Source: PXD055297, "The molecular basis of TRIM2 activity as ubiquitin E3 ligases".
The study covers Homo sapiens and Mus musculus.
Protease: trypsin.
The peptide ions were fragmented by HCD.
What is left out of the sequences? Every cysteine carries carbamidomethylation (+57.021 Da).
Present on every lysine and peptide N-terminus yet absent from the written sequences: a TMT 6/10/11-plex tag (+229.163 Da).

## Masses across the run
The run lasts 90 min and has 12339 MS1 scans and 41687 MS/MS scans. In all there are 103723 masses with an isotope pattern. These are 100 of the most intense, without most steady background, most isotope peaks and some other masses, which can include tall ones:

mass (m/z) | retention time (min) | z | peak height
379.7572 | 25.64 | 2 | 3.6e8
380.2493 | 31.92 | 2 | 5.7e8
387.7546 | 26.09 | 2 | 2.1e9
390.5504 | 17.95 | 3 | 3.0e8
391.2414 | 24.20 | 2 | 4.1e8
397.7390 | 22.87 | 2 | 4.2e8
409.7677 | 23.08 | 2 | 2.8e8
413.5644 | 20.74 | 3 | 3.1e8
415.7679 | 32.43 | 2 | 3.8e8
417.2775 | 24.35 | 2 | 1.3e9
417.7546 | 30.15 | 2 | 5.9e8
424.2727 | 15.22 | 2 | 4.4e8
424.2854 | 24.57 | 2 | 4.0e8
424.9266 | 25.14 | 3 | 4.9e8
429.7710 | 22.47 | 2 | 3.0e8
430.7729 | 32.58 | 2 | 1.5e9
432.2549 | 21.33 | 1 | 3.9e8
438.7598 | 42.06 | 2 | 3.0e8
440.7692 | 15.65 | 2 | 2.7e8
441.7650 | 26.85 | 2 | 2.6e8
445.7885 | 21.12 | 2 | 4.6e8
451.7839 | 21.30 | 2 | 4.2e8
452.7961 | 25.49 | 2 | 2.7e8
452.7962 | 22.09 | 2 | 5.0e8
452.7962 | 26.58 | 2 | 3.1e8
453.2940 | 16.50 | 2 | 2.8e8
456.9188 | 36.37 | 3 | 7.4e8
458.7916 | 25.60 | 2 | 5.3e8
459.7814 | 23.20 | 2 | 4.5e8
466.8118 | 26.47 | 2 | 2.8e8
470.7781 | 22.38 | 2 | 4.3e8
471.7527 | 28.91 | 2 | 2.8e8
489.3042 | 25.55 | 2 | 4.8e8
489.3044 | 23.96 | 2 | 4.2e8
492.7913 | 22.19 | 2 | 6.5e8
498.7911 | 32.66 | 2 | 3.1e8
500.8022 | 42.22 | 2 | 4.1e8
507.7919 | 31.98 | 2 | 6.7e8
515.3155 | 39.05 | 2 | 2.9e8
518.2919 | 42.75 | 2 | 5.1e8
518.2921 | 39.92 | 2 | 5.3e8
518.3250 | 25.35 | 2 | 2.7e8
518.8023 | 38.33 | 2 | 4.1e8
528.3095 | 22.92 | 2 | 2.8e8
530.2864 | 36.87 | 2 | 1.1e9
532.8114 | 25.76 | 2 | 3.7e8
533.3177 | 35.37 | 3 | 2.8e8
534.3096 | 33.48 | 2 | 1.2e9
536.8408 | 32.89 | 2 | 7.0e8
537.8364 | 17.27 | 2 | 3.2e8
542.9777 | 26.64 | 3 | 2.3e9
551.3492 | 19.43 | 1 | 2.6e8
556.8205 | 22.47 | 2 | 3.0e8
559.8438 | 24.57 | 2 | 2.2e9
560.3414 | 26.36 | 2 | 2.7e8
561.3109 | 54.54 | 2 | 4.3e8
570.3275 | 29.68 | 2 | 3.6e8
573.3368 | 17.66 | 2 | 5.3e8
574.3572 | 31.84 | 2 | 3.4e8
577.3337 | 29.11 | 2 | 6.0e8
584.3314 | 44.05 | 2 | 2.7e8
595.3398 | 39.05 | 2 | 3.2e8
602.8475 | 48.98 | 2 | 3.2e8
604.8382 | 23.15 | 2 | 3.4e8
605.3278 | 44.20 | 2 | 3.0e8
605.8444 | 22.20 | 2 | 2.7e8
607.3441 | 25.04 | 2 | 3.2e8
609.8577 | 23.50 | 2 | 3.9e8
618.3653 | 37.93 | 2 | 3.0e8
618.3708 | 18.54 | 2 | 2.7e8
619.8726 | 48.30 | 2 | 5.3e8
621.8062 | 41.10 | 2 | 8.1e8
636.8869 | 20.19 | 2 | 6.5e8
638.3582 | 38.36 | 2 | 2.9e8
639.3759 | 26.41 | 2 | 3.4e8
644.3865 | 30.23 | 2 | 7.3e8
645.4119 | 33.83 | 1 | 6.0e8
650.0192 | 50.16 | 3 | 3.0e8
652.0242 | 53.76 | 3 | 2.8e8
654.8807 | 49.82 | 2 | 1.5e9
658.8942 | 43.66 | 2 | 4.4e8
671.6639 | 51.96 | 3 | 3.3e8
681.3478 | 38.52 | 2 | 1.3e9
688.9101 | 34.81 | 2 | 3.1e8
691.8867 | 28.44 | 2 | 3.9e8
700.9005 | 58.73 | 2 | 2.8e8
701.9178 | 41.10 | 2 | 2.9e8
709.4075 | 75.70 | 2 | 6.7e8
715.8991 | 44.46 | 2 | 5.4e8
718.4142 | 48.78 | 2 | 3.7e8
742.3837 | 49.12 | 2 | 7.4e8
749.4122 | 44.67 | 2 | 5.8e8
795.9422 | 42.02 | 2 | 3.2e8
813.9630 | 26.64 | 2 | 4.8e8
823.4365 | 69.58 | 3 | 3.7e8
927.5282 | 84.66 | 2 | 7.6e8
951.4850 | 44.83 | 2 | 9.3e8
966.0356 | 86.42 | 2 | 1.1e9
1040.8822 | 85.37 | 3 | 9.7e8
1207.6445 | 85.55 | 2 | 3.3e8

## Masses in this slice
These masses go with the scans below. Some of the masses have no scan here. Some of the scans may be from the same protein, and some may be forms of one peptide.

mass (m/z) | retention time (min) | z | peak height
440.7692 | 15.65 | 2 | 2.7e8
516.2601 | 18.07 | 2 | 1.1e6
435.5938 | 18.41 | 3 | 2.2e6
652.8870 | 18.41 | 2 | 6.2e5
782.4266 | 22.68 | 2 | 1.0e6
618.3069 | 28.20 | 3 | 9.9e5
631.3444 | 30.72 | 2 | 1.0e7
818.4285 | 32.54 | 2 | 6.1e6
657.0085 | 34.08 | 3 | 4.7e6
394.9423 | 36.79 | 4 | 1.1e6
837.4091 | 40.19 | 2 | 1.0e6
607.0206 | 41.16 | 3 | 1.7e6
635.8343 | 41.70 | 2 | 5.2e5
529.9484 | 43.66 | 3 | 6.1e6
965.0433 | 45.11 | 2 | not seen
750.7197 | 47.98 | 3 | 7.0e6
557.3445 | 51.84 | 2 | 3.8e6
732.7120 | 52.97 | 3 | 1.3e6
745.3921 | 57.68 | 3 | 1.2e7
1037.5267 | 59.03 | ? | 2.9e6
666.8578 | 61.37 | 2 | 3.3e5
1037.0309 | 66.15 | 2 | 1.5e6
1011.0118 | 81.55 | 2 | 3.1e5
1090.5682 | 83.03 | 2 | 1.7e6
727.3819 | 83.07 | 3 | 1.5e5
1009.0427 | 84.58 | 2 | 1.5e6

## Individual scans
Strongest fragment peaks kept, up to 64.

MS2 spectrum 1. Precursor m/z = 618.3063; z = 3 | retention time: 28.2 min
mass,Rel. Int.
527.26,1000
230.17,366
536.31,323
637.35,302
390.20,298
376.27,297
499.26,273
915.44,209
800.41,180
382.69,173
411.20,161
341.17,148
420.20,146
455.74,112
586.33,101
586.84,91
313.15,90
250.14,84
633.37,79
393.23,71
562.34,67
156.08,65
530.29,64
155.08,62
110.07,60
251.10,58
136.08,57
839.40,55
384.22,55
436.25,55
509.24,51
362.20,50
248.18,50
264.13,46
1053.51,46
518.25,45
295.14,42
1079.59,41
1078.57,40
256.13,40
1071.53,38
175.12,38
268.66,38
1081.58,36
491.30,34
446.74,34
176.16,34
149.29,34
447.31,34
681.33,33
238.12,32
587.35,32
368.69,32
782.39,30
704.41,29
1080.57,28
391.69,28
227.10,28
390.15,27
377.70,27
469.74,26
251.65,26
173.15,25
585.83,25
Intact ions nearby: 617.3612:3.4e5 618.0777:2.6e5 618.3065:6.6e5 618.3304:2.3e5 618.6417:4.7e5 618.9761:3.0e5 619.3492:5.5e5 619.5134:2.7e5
Match: CHPGTGVDYTCK, 0.99
Labelled peaks:
110.07  immonium H
136.08  immonium Y
155.08  int(PG)
230.17  cleaved tag
238.12  int(PGT-H2O)
256.13  int(PGT)
264.13  b2 2+
268.66  y2 2+
313.15  int(PGTG)
341.17  b4 2+
362.20  a1
376.27  y1
382.69  b5-H2O 2+
390.20  b1
391.69  b5 2+
411.20  b6-H2O 2+
420.20  b6 2+
469.74  b7 2+
499.26  a2
518.25  b8-H2O 2+
527.26  b2
536.31  y2
637.35  y3
681.33  b4
800.41  y4
839.40  b6
915.44  y5
1071.53  y7

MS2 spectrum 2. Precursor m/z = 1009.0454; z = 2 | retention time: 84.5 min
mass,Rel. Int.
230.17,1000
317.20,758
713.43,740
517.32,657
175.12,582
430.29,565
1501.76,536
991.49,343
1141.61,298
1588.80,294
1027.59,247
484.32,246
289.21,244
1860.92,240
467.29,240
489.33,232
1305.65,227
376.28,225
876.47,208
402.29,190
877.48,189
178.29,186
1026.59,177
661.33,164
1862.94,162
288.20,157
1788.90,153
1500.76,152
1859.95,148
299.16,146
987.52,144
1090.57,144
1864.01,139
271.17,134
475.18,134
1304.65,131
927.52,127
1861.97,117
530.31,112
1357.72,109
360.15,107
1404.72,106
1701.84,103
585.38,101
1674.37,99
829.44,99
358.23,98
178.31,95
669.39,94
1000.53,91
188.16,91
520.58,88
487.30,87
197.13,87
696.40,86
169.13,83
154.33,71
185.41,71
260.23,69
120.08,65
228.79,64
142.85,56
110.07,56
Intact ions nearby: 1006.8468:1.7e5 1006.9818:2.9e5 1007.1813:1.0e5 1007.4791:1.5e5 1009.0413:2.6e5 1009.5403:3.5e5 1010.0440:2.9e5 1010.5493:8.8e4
Match: SLSPFDDVVDQTPVIR, 0.99
Labelled peaks:
120.08  immonium F
169.13  int(PV-CO)
175.12  y1
197.13  int(PV)
230.17  cleaved tag
271.17  y2-NH3
288.20  y2
289.21  a1
317.20  b1
360.15  int(PFD)
402.29  a2
430.29  b2
467.29  y4-NH3
475.18  int(PFDD)
484.32  y4
489.33  a3
517.32  b3
585.38  y5
696.40  y6-NH3
713.43  y6
876.47  b6
927.52  y8
991.49  b7
1000.53  precursor-NH3 2+
1026.59  y9
1090.57  b8
1141.61  y10
1304.65  b10
1500.76  y13

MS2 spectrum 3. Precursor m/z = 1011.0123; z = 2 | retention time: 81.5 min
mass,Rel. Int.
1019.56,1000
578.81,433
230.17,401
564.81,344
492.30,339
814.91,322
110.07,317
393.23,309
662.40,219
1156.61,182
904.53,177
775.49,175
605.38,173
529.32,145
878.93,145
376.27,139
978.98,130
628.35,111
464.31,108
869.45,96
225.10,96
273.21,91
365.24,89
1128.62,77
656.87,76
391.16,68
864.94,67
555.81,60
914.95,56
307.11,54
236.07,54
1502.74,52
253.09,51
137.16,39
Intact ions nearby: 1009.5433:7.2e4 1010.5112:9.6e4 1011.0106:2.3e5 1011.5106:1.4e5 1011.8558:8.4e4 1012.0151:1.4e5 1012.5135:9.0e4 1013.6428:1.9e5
Match: YVIGLEDHVGSNDQVF, 0.99
Labelled peaks:
110.07  immonium H
225.10  int(DH-CO)
230.17  cleaved tag
253.09  int(DH)
365.24  a1
393.23  b1
464.31  a2
492.30  b2
578.81  b8 2+
605.38  b3
628.35  b9 2+
656.87  b10 2+
662.40  b4
775.49  b5
814.91  b13 2+
878.93  b14 2+
904.53  b6
1019.56  b7
1128.62  a8
1156.61  b8

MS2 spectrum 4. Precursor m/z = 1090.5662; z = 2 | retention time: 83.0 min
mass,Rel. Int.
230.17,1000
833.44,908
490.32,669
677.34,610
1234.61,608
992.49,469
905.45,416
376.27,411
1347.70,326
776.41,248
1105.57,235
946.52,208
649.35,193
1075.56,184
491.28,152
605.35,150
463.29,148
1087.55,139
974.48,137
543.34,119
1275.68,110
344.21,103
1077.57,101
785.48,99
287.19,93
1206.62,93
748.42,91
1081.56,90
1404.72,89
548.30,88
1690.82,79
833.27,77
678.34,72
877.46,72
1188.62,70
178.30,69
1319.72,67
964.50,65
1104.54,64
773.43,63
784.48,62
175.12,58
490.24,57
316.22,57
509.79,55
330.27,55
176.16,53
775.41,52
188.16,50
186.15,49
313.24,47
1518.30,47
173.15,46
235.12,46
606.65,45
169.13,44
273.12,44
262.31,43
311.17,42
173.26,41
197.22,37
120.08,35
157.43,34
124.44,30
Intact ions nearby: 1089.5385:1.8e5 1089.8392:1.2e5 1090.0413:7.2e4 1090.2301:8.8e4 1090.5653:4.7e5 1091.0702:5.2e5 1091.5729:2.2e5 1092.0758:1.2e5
Match: GGFGEVESIELPMDNK, 0.99
Labelled peaks:
120.08  immonium F
230.17  cleaved tag
287.19  b1
316.22  a2
344.21  b2
376.27  y1
463.29  a3
490.32  y2
491.28  b3
548.30  b4
605.35  y3
649.35  a5
677.34  b5
776.41  b6
833.44  y5
877.46  a7
905.45  b7
946.52  y6
974.48  b8-H2O
992.49  b8
1075.56  y7
1077.57  a9
1081.56  precursor-H2O 2+
1087.55  b9-H2O
1105.57  b9
1206.62  a10
1234.61  b10
1275.68  y9
1347.70  b11
1404.72  y10
1690.82  b14

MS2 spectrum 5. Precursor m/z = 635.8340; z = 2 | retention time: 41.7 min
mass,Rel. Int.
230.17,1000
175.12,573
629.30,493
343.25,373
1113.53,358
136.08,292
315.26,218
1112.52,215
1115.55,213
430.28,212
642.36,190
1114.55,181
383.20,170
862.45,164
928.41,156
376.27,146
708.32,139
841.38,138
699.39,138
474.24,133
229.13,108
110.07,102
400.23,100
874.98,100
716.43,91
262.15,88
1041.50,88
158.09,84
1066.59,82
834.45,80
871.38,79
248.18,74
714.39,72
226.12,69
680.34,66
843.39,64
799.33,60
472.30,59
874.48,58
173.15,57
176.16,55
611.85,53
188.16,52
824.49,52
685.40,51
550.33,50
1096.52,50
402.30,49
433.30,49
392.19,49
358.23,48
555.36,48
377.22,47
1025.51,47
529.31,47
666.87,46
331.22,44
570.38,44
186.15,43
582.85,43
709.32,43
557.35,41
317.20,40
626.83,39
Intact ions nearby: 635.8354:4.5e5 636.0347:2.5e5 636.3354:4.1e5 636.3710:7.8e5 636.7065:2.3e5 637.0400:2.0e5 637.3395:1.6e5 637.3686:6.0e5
Match: LSPDGYYAR, 0.99
Labelled peaks:
136.08  immonium Y
158.09  y1-NH3
175.12  y1
229.13  y2-NH3
230.17  cleaved tag
315.26  a1
343.25  b1
392.19  y3-NH3
430.28  b2
626.83  precursor-H2O 2+
629.30  y5
642.36  b4
699.39  b5
834.45  a6
841.38  y7
862.45  b6
928.41  y8
1025.51  b7

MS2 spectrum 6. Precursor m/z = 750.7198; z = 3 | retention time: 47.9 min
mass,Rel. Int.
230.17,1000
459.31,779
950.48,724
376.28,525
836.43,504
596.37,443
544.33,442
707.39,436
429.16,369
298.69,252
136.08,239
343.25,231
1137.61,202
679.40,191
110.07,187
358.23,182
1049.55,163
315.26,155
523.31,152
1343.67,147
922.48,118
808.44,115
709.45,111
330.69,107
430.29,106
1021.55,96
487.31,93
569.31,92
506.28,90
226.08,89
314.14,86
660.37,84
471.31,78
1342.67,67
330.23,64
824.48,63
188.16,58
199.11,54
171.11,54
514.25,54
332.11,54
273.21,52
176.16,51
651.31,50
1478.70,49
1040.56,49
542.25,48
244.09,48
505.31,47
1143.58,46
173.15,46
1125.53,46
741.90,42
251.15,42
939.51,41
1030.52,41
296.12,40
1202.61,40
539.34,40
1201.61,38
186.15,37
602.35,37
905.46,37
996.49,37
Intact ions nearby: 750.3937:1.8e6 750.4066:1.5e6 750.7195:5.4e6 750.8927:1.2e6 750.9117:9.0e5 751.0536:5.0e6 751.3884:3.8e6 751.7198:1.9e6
Match: ISGGYENVPTDDIHM(ox)K, 0.99
Labelled peaks:
110.07  immonium H
136.08  immonium Y
171.11  int(PT-CO)
199.11  int(PT)
226.08  int(EN-H2O)
230.17  cleaved tag
244.09  int(EN)
251.15  int(IH)
296.12  int(PTD-H2O)
298.69  y3-CH4SO 2+
314.14  int(PTD)
315.26  a1
330.69  y3 2+
332.11  int(TDD)
343.25  b1
376.28  y1
429.16  int(PTDD)
430.29  b2
459.31  a3
487.31  b3
506.28  y2-NH3
523.31  y2
542.25  int(PTDDI)
544.33  b4
596.37  y3-CH4SO
660.37  y3
679.40  a5
707.39  b5
709.45  y4-CH4SO
808.44  a6
824.48  y5-CH4SO
836.43  b6
922.48  a7
939.51  y6-CH4SO
950.48  b7
1021.55  a8
1040.56  y7-CH4SO
1049.55  b8
1137.61  y8-CH4SO
1201.61  y8
1202.61  y8 M+1

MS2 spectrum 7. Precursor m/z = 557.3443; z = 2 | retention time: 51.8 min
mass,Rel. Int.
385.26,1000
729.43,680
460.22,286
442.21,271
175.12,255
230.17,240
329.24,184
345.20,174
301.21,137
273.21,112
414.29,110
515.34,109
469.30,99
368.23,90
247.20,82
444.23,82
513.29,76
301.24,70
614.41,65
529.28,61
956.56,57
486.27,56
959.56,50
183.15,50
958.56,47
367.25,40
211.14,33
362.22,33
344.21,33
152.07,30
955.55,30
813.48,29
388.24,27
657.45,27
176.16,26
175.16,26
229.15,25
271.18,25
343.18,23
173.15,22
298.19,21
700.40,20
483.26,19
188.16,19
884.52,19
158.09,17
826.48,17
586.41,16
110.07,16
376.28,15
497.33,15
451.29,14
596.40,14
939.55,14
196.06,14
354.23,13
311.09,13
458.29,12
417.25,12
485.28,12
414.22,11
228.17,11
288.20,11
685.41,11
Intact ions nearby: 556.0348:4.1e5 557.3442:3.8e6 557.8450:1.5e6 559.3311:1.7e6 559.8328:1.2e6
Match: AITVDPIR, 0.99
Labelled peaks:
158.09  y1-NH3
175.12  y1
183.15  int(PI-CO)
211.14  int(PI)
230.17  cleaved tag
271.18  y2-NH3
273.21  a1
288.20  y2
301.21  b1
367.25  y3-H2O
368.23  y3-NH3
385.26  y3
414.29  b2
483.26  y4-NH3
497.33  b3-H2O
515.34  b3
586.41  a4
596.40  b4-H2O
614.41  b4
700.40  y6
729.43  b5
813.48  y7
826.48  b6

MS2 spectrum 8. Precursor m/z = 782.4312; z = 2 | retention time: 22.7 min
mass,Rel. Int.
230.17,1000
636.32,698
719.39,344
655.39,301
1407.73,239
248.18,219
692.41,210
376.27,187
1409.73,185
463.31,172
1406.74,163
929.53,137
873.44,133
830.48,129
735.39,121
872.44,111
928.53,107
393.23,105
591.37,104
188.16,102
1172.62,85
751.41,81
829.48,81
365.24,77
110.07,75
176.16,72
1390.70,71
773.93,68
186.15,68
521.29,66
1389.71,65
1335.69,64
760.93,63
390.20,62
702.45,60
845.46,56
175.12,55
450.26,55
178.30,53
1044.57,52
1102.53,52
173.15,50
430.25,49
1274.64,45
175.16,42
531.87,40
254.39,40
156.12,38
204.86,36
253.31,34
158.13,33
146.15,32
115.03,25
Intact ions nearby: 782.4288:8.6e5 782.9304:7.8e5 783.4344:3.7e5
Match: YGADVHTQSK, 0.99
Labelled peaks:
110.07  immonium H
230.17  cleaved tag
365.24  a1
376.27  y1
393.23  b1
450.26  b2
463.31  y2
521.29  b3
591.37  y3
636.32  b4
692.41  y4
735.39  b5
773.93  precursor-NH3 2+
829.48  y5
872.44  b6
928.53  y6

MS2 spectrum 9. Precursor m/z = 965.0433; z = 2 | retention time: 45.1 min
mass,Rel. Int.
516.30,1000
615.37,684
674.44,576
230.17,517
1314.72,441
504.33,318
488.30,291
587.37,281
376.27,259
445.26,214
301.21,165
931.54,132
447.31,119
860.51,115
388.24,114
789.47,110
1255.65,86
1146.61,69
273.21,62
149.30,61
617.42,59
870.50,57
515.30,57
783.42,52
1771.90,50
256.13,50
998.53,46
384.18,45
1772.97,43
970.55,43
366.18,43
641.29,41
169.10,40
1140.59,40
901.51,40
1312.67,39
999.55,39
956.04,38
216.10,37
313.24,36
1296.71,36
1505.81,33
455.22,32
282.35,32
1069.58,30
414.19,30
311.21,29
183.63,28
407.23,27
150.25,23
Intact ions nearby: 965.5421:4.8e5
Match: ASGAVPASQAADGLGAK, 0.99
Labelled peaks:
169.10  int(PA)
216.10  int(SQ)
230.17  cleaved tag
256.13  int(PAS)
273.21  a1
301.21  b1
376.27  y1
388.24  b2
445.26  b3
447.31  y2
455.22  int(PASQA)
488.30  a4
504.33  y3
516.30  b4
587.37  a5
615.37  b5
617.42  y4
674.44  y5
789.47  y6
860.51  y7
931.54  y8
956.04  precursor-H2O 2+
1069.58  b10
1255.65  b12
1296.71  y12-H2O
1312.67  b13
1314.72  y12

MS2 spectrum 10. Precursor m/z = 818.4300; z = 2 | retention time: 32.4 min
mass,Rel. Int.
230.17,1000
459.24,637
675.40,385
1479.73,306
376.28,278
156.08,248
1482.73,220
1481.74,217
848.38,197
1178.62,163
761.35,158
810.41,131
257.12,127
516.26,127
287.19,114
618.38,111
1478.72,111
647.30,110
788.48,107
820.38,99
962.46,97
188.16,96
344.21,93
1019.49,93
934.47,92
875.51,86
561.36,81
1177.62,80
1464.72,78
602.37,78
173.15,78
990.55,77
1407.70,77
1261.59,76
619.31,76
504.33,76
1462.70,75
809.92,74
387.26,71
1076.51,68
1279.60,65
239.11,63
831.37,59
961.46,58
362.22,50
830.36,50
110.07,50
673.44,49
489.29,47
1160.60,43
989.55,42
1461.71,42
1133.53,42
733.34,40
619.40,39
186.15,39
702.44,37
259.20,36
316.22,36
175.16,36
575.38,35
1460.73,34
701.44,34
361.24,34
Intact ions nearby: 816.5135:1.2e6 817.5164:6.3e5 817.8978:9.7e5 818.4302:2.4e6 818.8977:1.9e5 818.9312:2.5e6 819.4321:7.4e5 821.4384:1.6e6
Match: GGDGMNSIGGGQK, 0.99
Labelled peaks:
230.17  cleaved tag
259.20  a1
287.19  b1
316.22  a2
344.21  b2
376.28  y1
459.24  b3
504.33  y2
516.26  b4
561.36  y3
618.38  y4
619.31  a5
647.30  b5
675.40  y5
733.34  a6
761.35  b6
788.48  y6
809.92  precursor-NH3 2+
820.38  a7
830.36  b7-H2O
848.38  b7
875.51  y7
961.46  b8
989.55  y8
1177.62  y10

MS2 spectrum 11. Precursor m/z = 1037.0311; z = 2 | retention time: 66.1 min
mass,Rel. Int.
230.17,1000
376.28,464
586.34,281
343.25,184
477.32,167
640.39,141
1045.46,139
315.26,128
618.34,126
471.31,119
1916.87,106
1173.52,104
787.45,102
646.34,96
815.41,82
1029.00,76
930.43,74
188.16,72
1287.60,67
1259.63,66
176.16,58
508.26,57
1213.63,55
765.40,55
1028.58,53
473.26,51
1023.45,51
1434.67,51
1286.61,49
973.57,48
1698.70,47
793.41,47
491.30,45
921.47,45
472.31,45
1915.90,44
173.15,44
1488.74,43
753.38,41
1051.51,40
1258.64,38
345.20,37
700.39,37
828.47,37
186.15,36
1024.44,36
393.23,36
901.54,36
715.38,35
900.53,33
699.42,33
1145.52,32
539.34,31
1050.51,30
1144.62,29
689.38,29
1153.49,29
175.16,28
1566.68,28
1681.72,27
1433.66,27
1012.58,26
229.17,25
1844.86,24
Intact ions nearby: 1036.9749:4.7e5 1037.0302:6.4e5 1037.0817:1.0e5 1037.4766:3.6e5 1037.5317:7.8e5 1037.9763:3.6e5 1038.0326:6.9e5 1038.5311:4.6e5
Match: LQDNDDDQLFYTK, 0.99
Labelled peaks:
230.17  cleaved tag
315.26  a1
343.25  b1
376.28  y1
471.31  b2
477.32  y2
586.34  b3
640.39  y3
700.39  b4
787.45  y4
815.41  b5
900.53  y5
901.54  y5 M+1
930.43  b6
1045.46  b7
1145.52  a8
1173.52  b8
1286.61  b9
1287.60  b9 M+1
1433.66  b10

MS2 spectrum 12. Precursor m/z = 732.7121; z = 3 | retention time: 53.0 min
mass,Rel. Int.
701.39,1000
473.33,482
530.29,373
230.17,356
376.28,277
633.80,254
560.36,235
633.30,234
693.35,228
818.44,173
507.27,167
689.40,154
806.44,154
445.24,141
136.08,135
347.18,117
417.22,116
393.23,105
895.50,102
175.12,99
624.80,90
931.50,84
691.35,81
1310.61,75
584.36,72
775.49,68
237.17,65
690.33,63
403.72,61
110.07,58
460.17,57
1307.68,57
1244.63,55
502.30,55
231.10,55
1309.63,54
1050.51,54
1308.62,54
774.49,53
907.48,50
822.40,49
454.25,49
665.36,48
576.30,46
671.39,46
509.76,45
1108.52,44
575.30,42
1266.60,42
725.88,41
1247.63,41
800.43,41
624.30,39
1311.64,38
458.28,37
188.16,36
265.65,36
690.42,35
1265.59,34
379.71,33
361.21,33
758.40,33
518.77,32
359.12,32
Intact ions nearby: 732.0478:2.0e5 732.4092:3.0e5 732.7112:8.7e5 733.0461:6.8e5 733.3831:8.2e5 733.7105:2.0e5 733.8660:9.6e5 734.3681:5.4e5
Match: YHYLTENDLEESPK, 0.99
Labelled peaks:
110.07  immonium H
136.08  immonium Y
230.17  cleaved tag
231.10  int(TE)
237.17  y2 2+
265.65  b2 2+
347.18  b3 2+
359.12  int(END)
376.28  y1
393.23  b1
403.72  b4 2+
445.24  b5-H2O 2+
454.25  b5 2+
460.17  int(TEND)
473.33  y2
502.30  a2
509.76  b6-H2O 2+
518.77  b6 2+
530.29  b2
560.36  y3
624.30  b8-H2O 2+
624.80  b8-NH3 2+
633.30  b8 2+
633.80  b8 2+ M+1
665.36  a3
671.39  y4-H2O
689.40  y4
693.35  b3
800.43  y5-H2O
806.44  b4
907.48  b5

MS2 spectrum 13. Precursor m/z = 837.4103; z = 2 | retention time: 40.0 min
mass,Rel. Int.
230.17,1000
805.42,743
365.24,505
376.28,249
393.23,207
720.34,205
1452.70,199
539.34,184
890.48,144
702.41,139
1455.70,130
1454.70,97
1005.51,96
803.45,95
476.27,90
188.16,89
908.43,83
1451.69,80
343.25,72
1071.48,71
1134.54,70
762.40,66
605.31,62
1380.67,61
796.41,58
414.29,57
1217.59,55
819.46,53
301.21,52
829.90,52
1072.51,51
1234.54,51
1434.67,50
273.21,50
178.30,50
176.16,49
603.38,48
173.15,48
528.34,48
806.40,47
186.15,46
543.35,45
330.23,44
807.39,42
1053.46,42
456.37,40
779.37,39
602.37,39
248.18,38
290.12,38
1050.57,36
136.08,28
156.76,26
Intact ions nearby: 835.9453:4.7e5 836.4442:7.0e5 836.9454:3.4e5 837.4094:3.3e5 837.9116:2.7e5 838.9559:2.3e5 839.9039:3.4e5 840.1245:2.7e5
Match: YM(ox)EDSTYYK, 0.99
Labelled peaks:
136.08  immonium Y
230.17  cleaved tag
365.24  a1
376.28  y1
393.23  b1
476.27  b2-CH4SO
539.34  y2
605.31  b3-CH4SO
702.41  y3
720.34  b4-CH4SO
803.45  y4
805.42  precursor-CH4SO 2+
890.48  y5
908.43  b6-CH4SO
1005.51  y6
1071.48  b7-CH4SO
1134.54  y7
1217.59  y8-CH4SO
1234.54  b8-CH4SO

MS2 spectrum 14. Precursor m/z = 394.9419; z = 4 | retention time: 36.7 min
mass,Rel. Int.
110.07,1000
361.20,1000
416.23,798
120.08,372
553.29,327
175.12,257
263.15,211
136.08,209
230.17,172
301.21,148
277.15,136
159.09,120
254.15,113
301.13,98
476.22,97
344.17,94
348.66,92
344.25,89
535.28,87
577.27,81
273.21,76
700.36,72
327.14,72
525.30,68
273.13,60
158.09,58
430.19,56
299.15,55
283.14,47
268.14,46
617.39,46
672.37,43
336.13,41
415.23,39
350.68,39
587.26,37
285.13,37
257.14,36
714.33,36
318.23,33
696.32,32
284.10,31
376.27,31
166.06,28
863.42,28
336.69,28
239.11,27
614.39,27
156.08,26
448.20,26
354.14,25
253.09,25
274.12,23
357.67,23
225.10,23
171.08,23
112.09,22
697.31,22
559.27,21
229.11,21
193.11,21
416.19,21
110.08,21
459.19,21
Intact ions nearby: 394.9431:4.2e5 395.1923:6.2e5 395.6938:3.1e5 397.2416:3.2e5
Match: ADHFYHTDWR, 0.99
Labelled peaks:
110.07  immonium H
112.09  immonium R-NH3
120.08  immonium F
136.08  immonium Y
158.09  y1-NH3
159.09  immonium W
175.12  y1
225.10  int(DH-CO)
230.17  cleaved tag
239.11  int(HT)
253.09  int(DH)
257.14  int(HF-CO)
268.14  b3-H2O 2+
273.13  int(YH-CO)
273.21  a1
277.15  b3 2+
285.13  int(HF)
301.13  int(YH)
301.21  b1
336.13  int(HTD-H2O)
344.17  y2-NH3
348.66  y5-H2O 2+
350.68  b4 2+
354.14  int(HTD)
357.67  y5 2+
361.20  y2
416.23  b2
448.20  int(HFY)
459.19  y3-NH3
476.22  y3
525.30  a3
535.28  b3-H2O
553.29  b3
559.27  y4-H2O
577.27  y4
672.37  a4
696.32  y5-H2O
700.36  b4
714.33  y5
863.42  b5

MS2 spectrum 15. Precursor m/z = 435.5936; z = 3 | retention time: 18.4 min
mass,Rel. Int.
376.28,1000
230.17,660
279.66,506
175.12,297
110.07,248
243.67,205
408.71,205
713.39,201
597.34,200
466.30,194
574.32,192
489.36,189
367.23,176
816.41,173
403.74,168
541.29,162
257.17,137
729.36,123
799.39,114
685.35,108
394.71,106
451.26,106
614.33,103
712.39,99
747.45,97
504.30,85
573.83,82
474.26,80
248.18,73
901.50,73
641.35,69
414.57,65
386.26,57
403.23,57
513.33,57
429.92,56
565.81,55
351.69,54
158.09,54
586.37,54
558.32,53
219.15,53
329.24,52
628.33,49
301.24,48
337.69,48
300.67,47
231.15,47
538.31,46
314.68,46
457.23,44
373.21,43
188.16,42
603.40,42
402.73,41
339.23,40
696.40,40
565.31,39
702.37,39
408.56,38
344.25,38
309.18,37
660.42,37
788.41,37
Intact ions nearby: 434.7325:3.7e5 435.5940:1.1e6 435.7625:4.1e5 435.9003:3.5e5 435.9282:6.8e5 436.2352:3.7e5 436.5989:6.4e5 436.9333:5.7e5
Match: RGDSGNIK, 0.99
Labelled peaks:
230.17  cleaved tag
279.66  b3 2+
351.69  b5 2+
376.28  y1
408.71  b6 2+
429.92  precursor-NH3 3+
489.36  y2
541.29  b3-NH3
558.32  b3
586.37  y3-NH3
603.40  y3
628.33  b4-NH3
660.42  y4
685.35  b5-NH3
702.37  b5
747.45  y5
799.39  b6-NH3
816.41  b6
901.50  y7-H2O

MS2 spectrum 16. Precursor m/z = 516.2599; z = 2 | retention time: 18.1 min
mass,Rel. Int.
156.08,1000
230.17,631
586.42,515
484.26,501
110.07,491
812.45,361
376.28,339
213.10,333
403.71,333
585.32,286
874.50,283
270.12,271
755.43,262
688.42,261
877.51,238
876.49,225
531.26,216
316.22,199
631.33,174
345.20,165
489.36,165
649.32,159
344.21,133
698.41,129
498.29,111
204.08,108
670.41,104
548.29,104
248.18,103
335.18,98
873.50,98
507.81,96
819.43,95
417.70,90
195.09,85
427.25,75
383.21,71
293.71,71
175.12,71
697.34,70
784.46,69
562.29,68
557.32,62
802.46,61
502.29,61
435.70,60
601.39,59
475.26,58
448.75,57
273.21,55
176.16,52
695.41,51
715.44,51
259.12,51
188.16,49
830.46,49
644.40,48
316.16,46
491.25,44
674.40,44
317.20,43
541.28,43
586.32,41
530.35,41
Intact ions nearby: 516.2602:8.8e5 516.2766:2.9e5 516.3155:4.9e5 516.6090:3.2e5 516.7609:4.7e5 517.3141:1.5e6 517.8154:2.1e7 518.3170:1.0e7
Match: NM(ox)ASLGGH, 0.99
Labelled peaks:
110.07  immonium H
156.08  y1
195.09  y2-H2O
213.10  y2
230.17  cleaved tag
270.12  y3
316.22  a1
344.21  b1
383.21  y4
427.25  b2-CH4SO
484.26  precursor-CH4SO 2+
491.25  b2
498.29  b3-CH4SO
541.28  y6
562.29  b3
585.32  b4-CH4SO
649.32  b4
698.41  b5-CH4SO
755.43  b6-CH4SO
812.45  b7-CH4SO
819.43  b6

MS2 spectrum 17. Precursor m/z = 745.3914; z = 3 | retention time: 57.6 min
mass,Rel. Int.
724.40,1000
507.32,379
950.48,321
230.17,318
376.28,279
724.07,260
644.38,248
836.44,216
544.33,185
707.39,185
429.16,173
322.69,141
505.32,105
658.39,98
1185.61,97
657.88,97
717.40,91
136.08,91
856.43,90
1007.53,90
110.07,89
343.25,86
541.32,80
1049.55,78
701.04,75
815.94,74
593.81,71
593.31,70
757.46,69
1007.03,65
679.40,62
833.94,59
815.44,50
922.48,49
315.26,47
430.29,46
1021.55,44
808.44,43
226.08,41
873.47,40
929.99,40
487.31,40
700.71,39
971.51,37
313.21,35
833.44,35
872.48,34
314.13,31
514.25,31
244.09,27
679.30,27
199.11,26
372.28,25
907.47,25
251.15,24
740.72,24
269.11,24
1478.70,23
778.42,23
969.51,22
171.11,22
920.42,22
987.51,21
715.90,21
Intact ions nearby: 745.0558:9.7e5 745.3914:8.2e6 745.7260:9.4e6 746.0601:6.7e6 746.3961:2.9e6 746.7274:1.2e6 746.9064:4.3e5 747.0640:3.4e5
Against scan 6, the neutral mass is about 15.99 Da lighter. Shared peaks include scan 6's b2, b3, b4, b5, b6, b7, b8 and y1. Shifted by that mass, divided by the ion's charge: scan 6's y2 to 507.32, y3 to 644.38, y3 2+ to 322.69, y8 to 1185.61.
Match: ISGGYENVPTDDIHMK, 0.99
Labelled peaks:
110.07  immonium H
136.08  immonium Y
171.11  int(PT-CO)
199.11  int(PT)
226.08  int(EN-H2O)
230.17  cleaved tag
244.09  int(EN)
251.15  int(IH)
269.11  int(HM)
314.13  int(PTD)
315.26  a1
322.69  y3 2+
343.25  b1
376.28  y1
429.16  int(PTDD)
430.29  b2
487.31  b3
507.32  y2
544.33  b4
593.31  y8 2+
593.81  y8 2+ M+1
644.38  y3
679.40  a5
707.39  b5
757.46  y4
808.44  a6
836.44  b6
872.48  y5
922.48  a7
950.48  b7
969.51  y6-H2O
987.51  y6
1021.55  a8
1049.55  b8
1185.61  y8

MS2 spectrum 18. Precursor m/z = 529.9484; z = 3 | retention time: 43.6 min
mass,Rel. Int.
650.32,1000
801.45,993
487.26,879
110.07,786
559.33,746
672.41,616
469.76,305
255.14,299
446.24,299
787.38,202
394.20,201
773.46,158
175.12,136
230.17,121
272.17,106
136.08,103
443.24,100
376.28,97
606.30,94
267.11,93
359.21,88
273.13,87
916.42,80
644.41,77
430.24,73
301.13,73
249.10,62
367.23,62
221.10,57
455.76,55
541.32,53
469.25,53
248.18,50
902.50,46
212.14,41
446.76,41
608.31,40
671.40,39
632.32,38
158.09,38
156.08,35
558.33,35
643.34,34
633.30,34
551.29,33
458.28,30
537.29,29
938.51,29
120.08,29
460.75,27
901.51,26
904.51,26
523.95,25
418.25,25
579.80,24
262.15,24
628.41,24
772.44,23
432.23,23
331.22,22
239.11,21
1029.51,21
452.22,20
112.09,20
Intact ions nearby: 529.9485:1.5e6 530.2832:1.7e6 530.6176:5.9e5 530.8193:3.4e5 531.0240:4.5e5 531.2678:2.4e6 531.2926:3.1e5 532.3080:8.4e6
Match: ESLLEHYGGTPR, 0.99
Labelled peaks:
110.07  immonium H
112.09  immonium R-NH3
136.08  immonium Y
158.09  y1-NH3
175.12  y1
230.17  cleaved tag
239.11  int(EH-CO)
249.10  int(EH-H2O)
255.14  y2-NH3
267.11  int(EH)
272.17  y2
273.13  int(HY-CO)
301.13  int(HY)
331.22  a1
359.21  b1
394.20  y7 2+
418.25  a2
430.24  y4
446.24  b2
460.75  b6-H2O 2+
469.25  y5-H2O
469.76  b6 2+
487.26  y5
523.95  precursor-H2O 3+
541.32  b3-H2O
551.29  b7 2+
559.33  b3
579.80  b8 2+
608.31  b9 2+
632.32  y6-H2O
633.30  y6-NH3
650.32  y6
672.41  b4
773.46  a5
787.38  y7
801.45  b5
916.42  y8
938.51  b6
1029.51  y9

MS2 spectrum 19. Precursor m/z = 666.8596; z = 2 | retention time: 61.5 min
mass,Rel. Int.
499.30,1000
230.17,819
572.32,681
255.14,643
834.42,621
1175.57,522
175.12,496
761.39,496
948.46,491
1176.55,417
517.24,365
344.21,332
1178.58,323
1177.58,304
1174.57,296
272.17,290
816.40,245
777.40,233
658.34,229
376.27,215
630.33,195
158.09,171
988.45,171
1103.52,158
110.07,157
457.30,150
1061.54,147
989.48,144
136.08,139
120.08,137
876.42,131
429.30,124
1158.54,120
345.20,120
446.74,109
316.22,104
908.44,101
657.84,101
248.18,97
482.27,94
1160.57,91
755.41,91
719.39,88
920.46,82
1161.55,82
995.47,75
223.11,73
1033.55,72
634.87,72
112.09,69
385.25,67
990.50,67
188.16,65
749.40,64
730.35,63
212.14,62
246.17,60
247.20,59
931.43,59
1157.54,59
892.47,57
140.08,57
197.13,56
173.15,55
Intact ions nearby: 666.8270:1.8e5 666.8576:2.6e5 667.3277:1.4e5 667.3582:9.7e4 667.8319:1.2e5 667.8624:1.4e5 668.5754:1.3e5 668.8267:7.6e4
Match: NIDFDNLPR, 0.99
Labelled peaks:
112.09  immonium R-NH3
120.08  immonium F
158.09  y1-NH3
175.12  y1
230.17  cleaved tag
255.14  y2-NH3
272.17  y2
316.22  a1
344.21  b1
385.25  y3
429.30  a2
457.30  b2
482.27  y4-NH3
499.30  y4
572.32  b3
658.34  precursor-NH3 2+
719.39  b4
761.39  y6
816.40  b5-H2O
834.42  b5
876.42  y7
931.43  b6-NH3
948.46  b6
1033.55  a7
1061.54  b7

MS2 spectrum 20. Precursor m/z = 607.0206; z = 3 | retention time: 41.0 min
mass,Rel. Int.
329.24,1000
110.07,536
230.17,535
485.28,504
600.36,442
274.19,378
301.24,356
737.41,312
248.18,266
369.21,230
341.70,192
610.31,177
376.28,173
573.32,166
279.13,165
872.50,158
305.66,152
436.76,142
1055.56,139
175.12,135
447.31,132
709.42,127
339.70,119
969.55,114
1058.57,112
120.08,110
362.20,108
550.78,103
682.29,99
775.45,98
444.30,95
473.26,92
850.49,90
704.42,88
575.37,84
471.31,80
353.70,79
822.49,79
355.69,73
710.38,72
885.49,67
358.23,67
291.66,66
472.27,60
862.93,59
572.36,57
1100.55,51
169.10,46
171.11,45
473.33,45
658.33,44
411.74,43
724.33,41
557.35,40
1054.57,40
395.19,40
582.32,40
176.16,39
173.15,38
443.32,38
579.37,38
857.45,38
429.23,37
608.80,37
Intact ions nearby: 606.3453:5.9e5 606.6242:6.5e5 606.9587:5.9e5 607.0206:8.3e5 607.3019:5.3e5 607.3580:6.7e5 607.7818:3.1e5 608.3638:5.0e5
Match: AGLEHLPPAEQAK, 0.99
Labelled peaks:
110.07  immonium H
230.17  cleaved tag
358.23  b2
369.21  b5 2+
376.28  y1
395.19  int(PPAE)
436.76  y6 2+
443.32  a3
447.31  y2
471.31  b3
485.28  y7 2+
572.36  a4
575.37  y3
600.36  b4
704.42  y4
709.42  a5
737.41  b5
775.45  y5
850.49  b6
872.50  y6
969.55  y7

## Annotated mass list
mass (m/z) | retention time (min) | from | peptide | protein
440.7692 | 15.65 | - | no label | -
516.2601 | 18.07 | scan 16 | NM(ox)ASLGGH | AOX1 (or a close relative)
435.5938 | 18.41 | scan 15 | RGDSGNIK | Rsrc1
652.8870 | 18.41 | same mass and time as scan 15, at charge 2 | RGDSGNIK | Rsrc1
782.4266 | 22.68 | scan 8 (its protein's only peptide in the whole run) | YGADVHTQSK | Gabpb1 (rests on one peptide)
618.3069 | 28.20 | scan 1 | CHPGTGVDYTCK | a variant or close relative of Nid2
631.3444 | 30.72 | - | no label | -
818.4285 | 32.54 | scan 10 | GGDGMNSIGGGQK | Plod2
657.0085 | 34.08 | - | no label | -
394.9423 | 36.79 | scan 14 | ADHFYHTDWR | Nid2
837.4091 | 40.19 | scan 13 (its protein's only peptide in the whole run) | YM(ox)EDSTYYK | Ptk2 (rests on one peptide)
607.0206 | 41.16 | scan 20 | AGLEHLPPAEQAK | Rsrc1
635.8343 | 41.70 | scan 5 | LSPDGYYAR | Plod2
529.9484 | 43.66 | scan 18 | ESLLEHYGGTPR | Nid2
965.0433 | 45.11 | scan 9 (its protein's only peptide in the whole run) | ASGAVPASQAADGLGAK | Zbtb47 (rests on one peptide)
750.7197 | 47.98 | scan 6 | ISGGYENVPTDDIHM(ox)K | Plod2
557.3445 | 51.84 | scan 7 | AITVDPIR | Nid2
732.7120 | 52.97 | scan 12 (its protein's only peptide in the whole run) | YHYLTENDLEESPK | Tshz3 (rests on one peptide)
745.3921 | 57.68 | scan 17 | ISGGYENVPTDDIHMK | Plod2
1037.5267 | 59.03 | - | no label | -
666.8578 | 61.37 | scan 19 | NIDFDNLPR | Rnf213
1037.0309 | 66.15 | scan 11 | LQDNDDDQLFYTK | Plod2
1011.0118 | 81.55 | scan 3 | YVIGLEDHVGSNDQVF | Nid2
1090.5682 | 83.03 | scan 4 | GGFGEVESIELPMDNK | Hnrnpd
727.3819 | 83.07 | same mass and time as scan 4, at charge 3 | GGFGEVESIELPMDNK | Hnrnpd
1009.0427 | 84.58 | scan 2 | SLSPFDDVVDQTPVIR | Rnf213

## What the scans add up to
- Scans 1, 3, 7, 14 and 18: 5 peptides of Nidogen-2 (Nid2, O88322) or of its close relatives.
- Scans 2 and 19: 2 peptides of E3 ubiquitin-protein ligase RNF213 (Rnf213, E9Q555). These scans cover residues 2323-2331 and 4066-4081 of its 5148 residues.
- Scans 5, 6, 10, 11 and 17: 4 peptides of Procollagen-lysine,2-oxoglutarate 5-dioxygenase 2 (Plod2, Q9R0B9). These scans cover residues 77-89, 185-197, 432-440 and 599-614 of its 737 residues.
- Scans 15 and 20: 2 peptides of Serine/Arginine-related protein 53 (Rsrc1, Q9DBU6). These scans cover residues 164-184 of its 334 residues.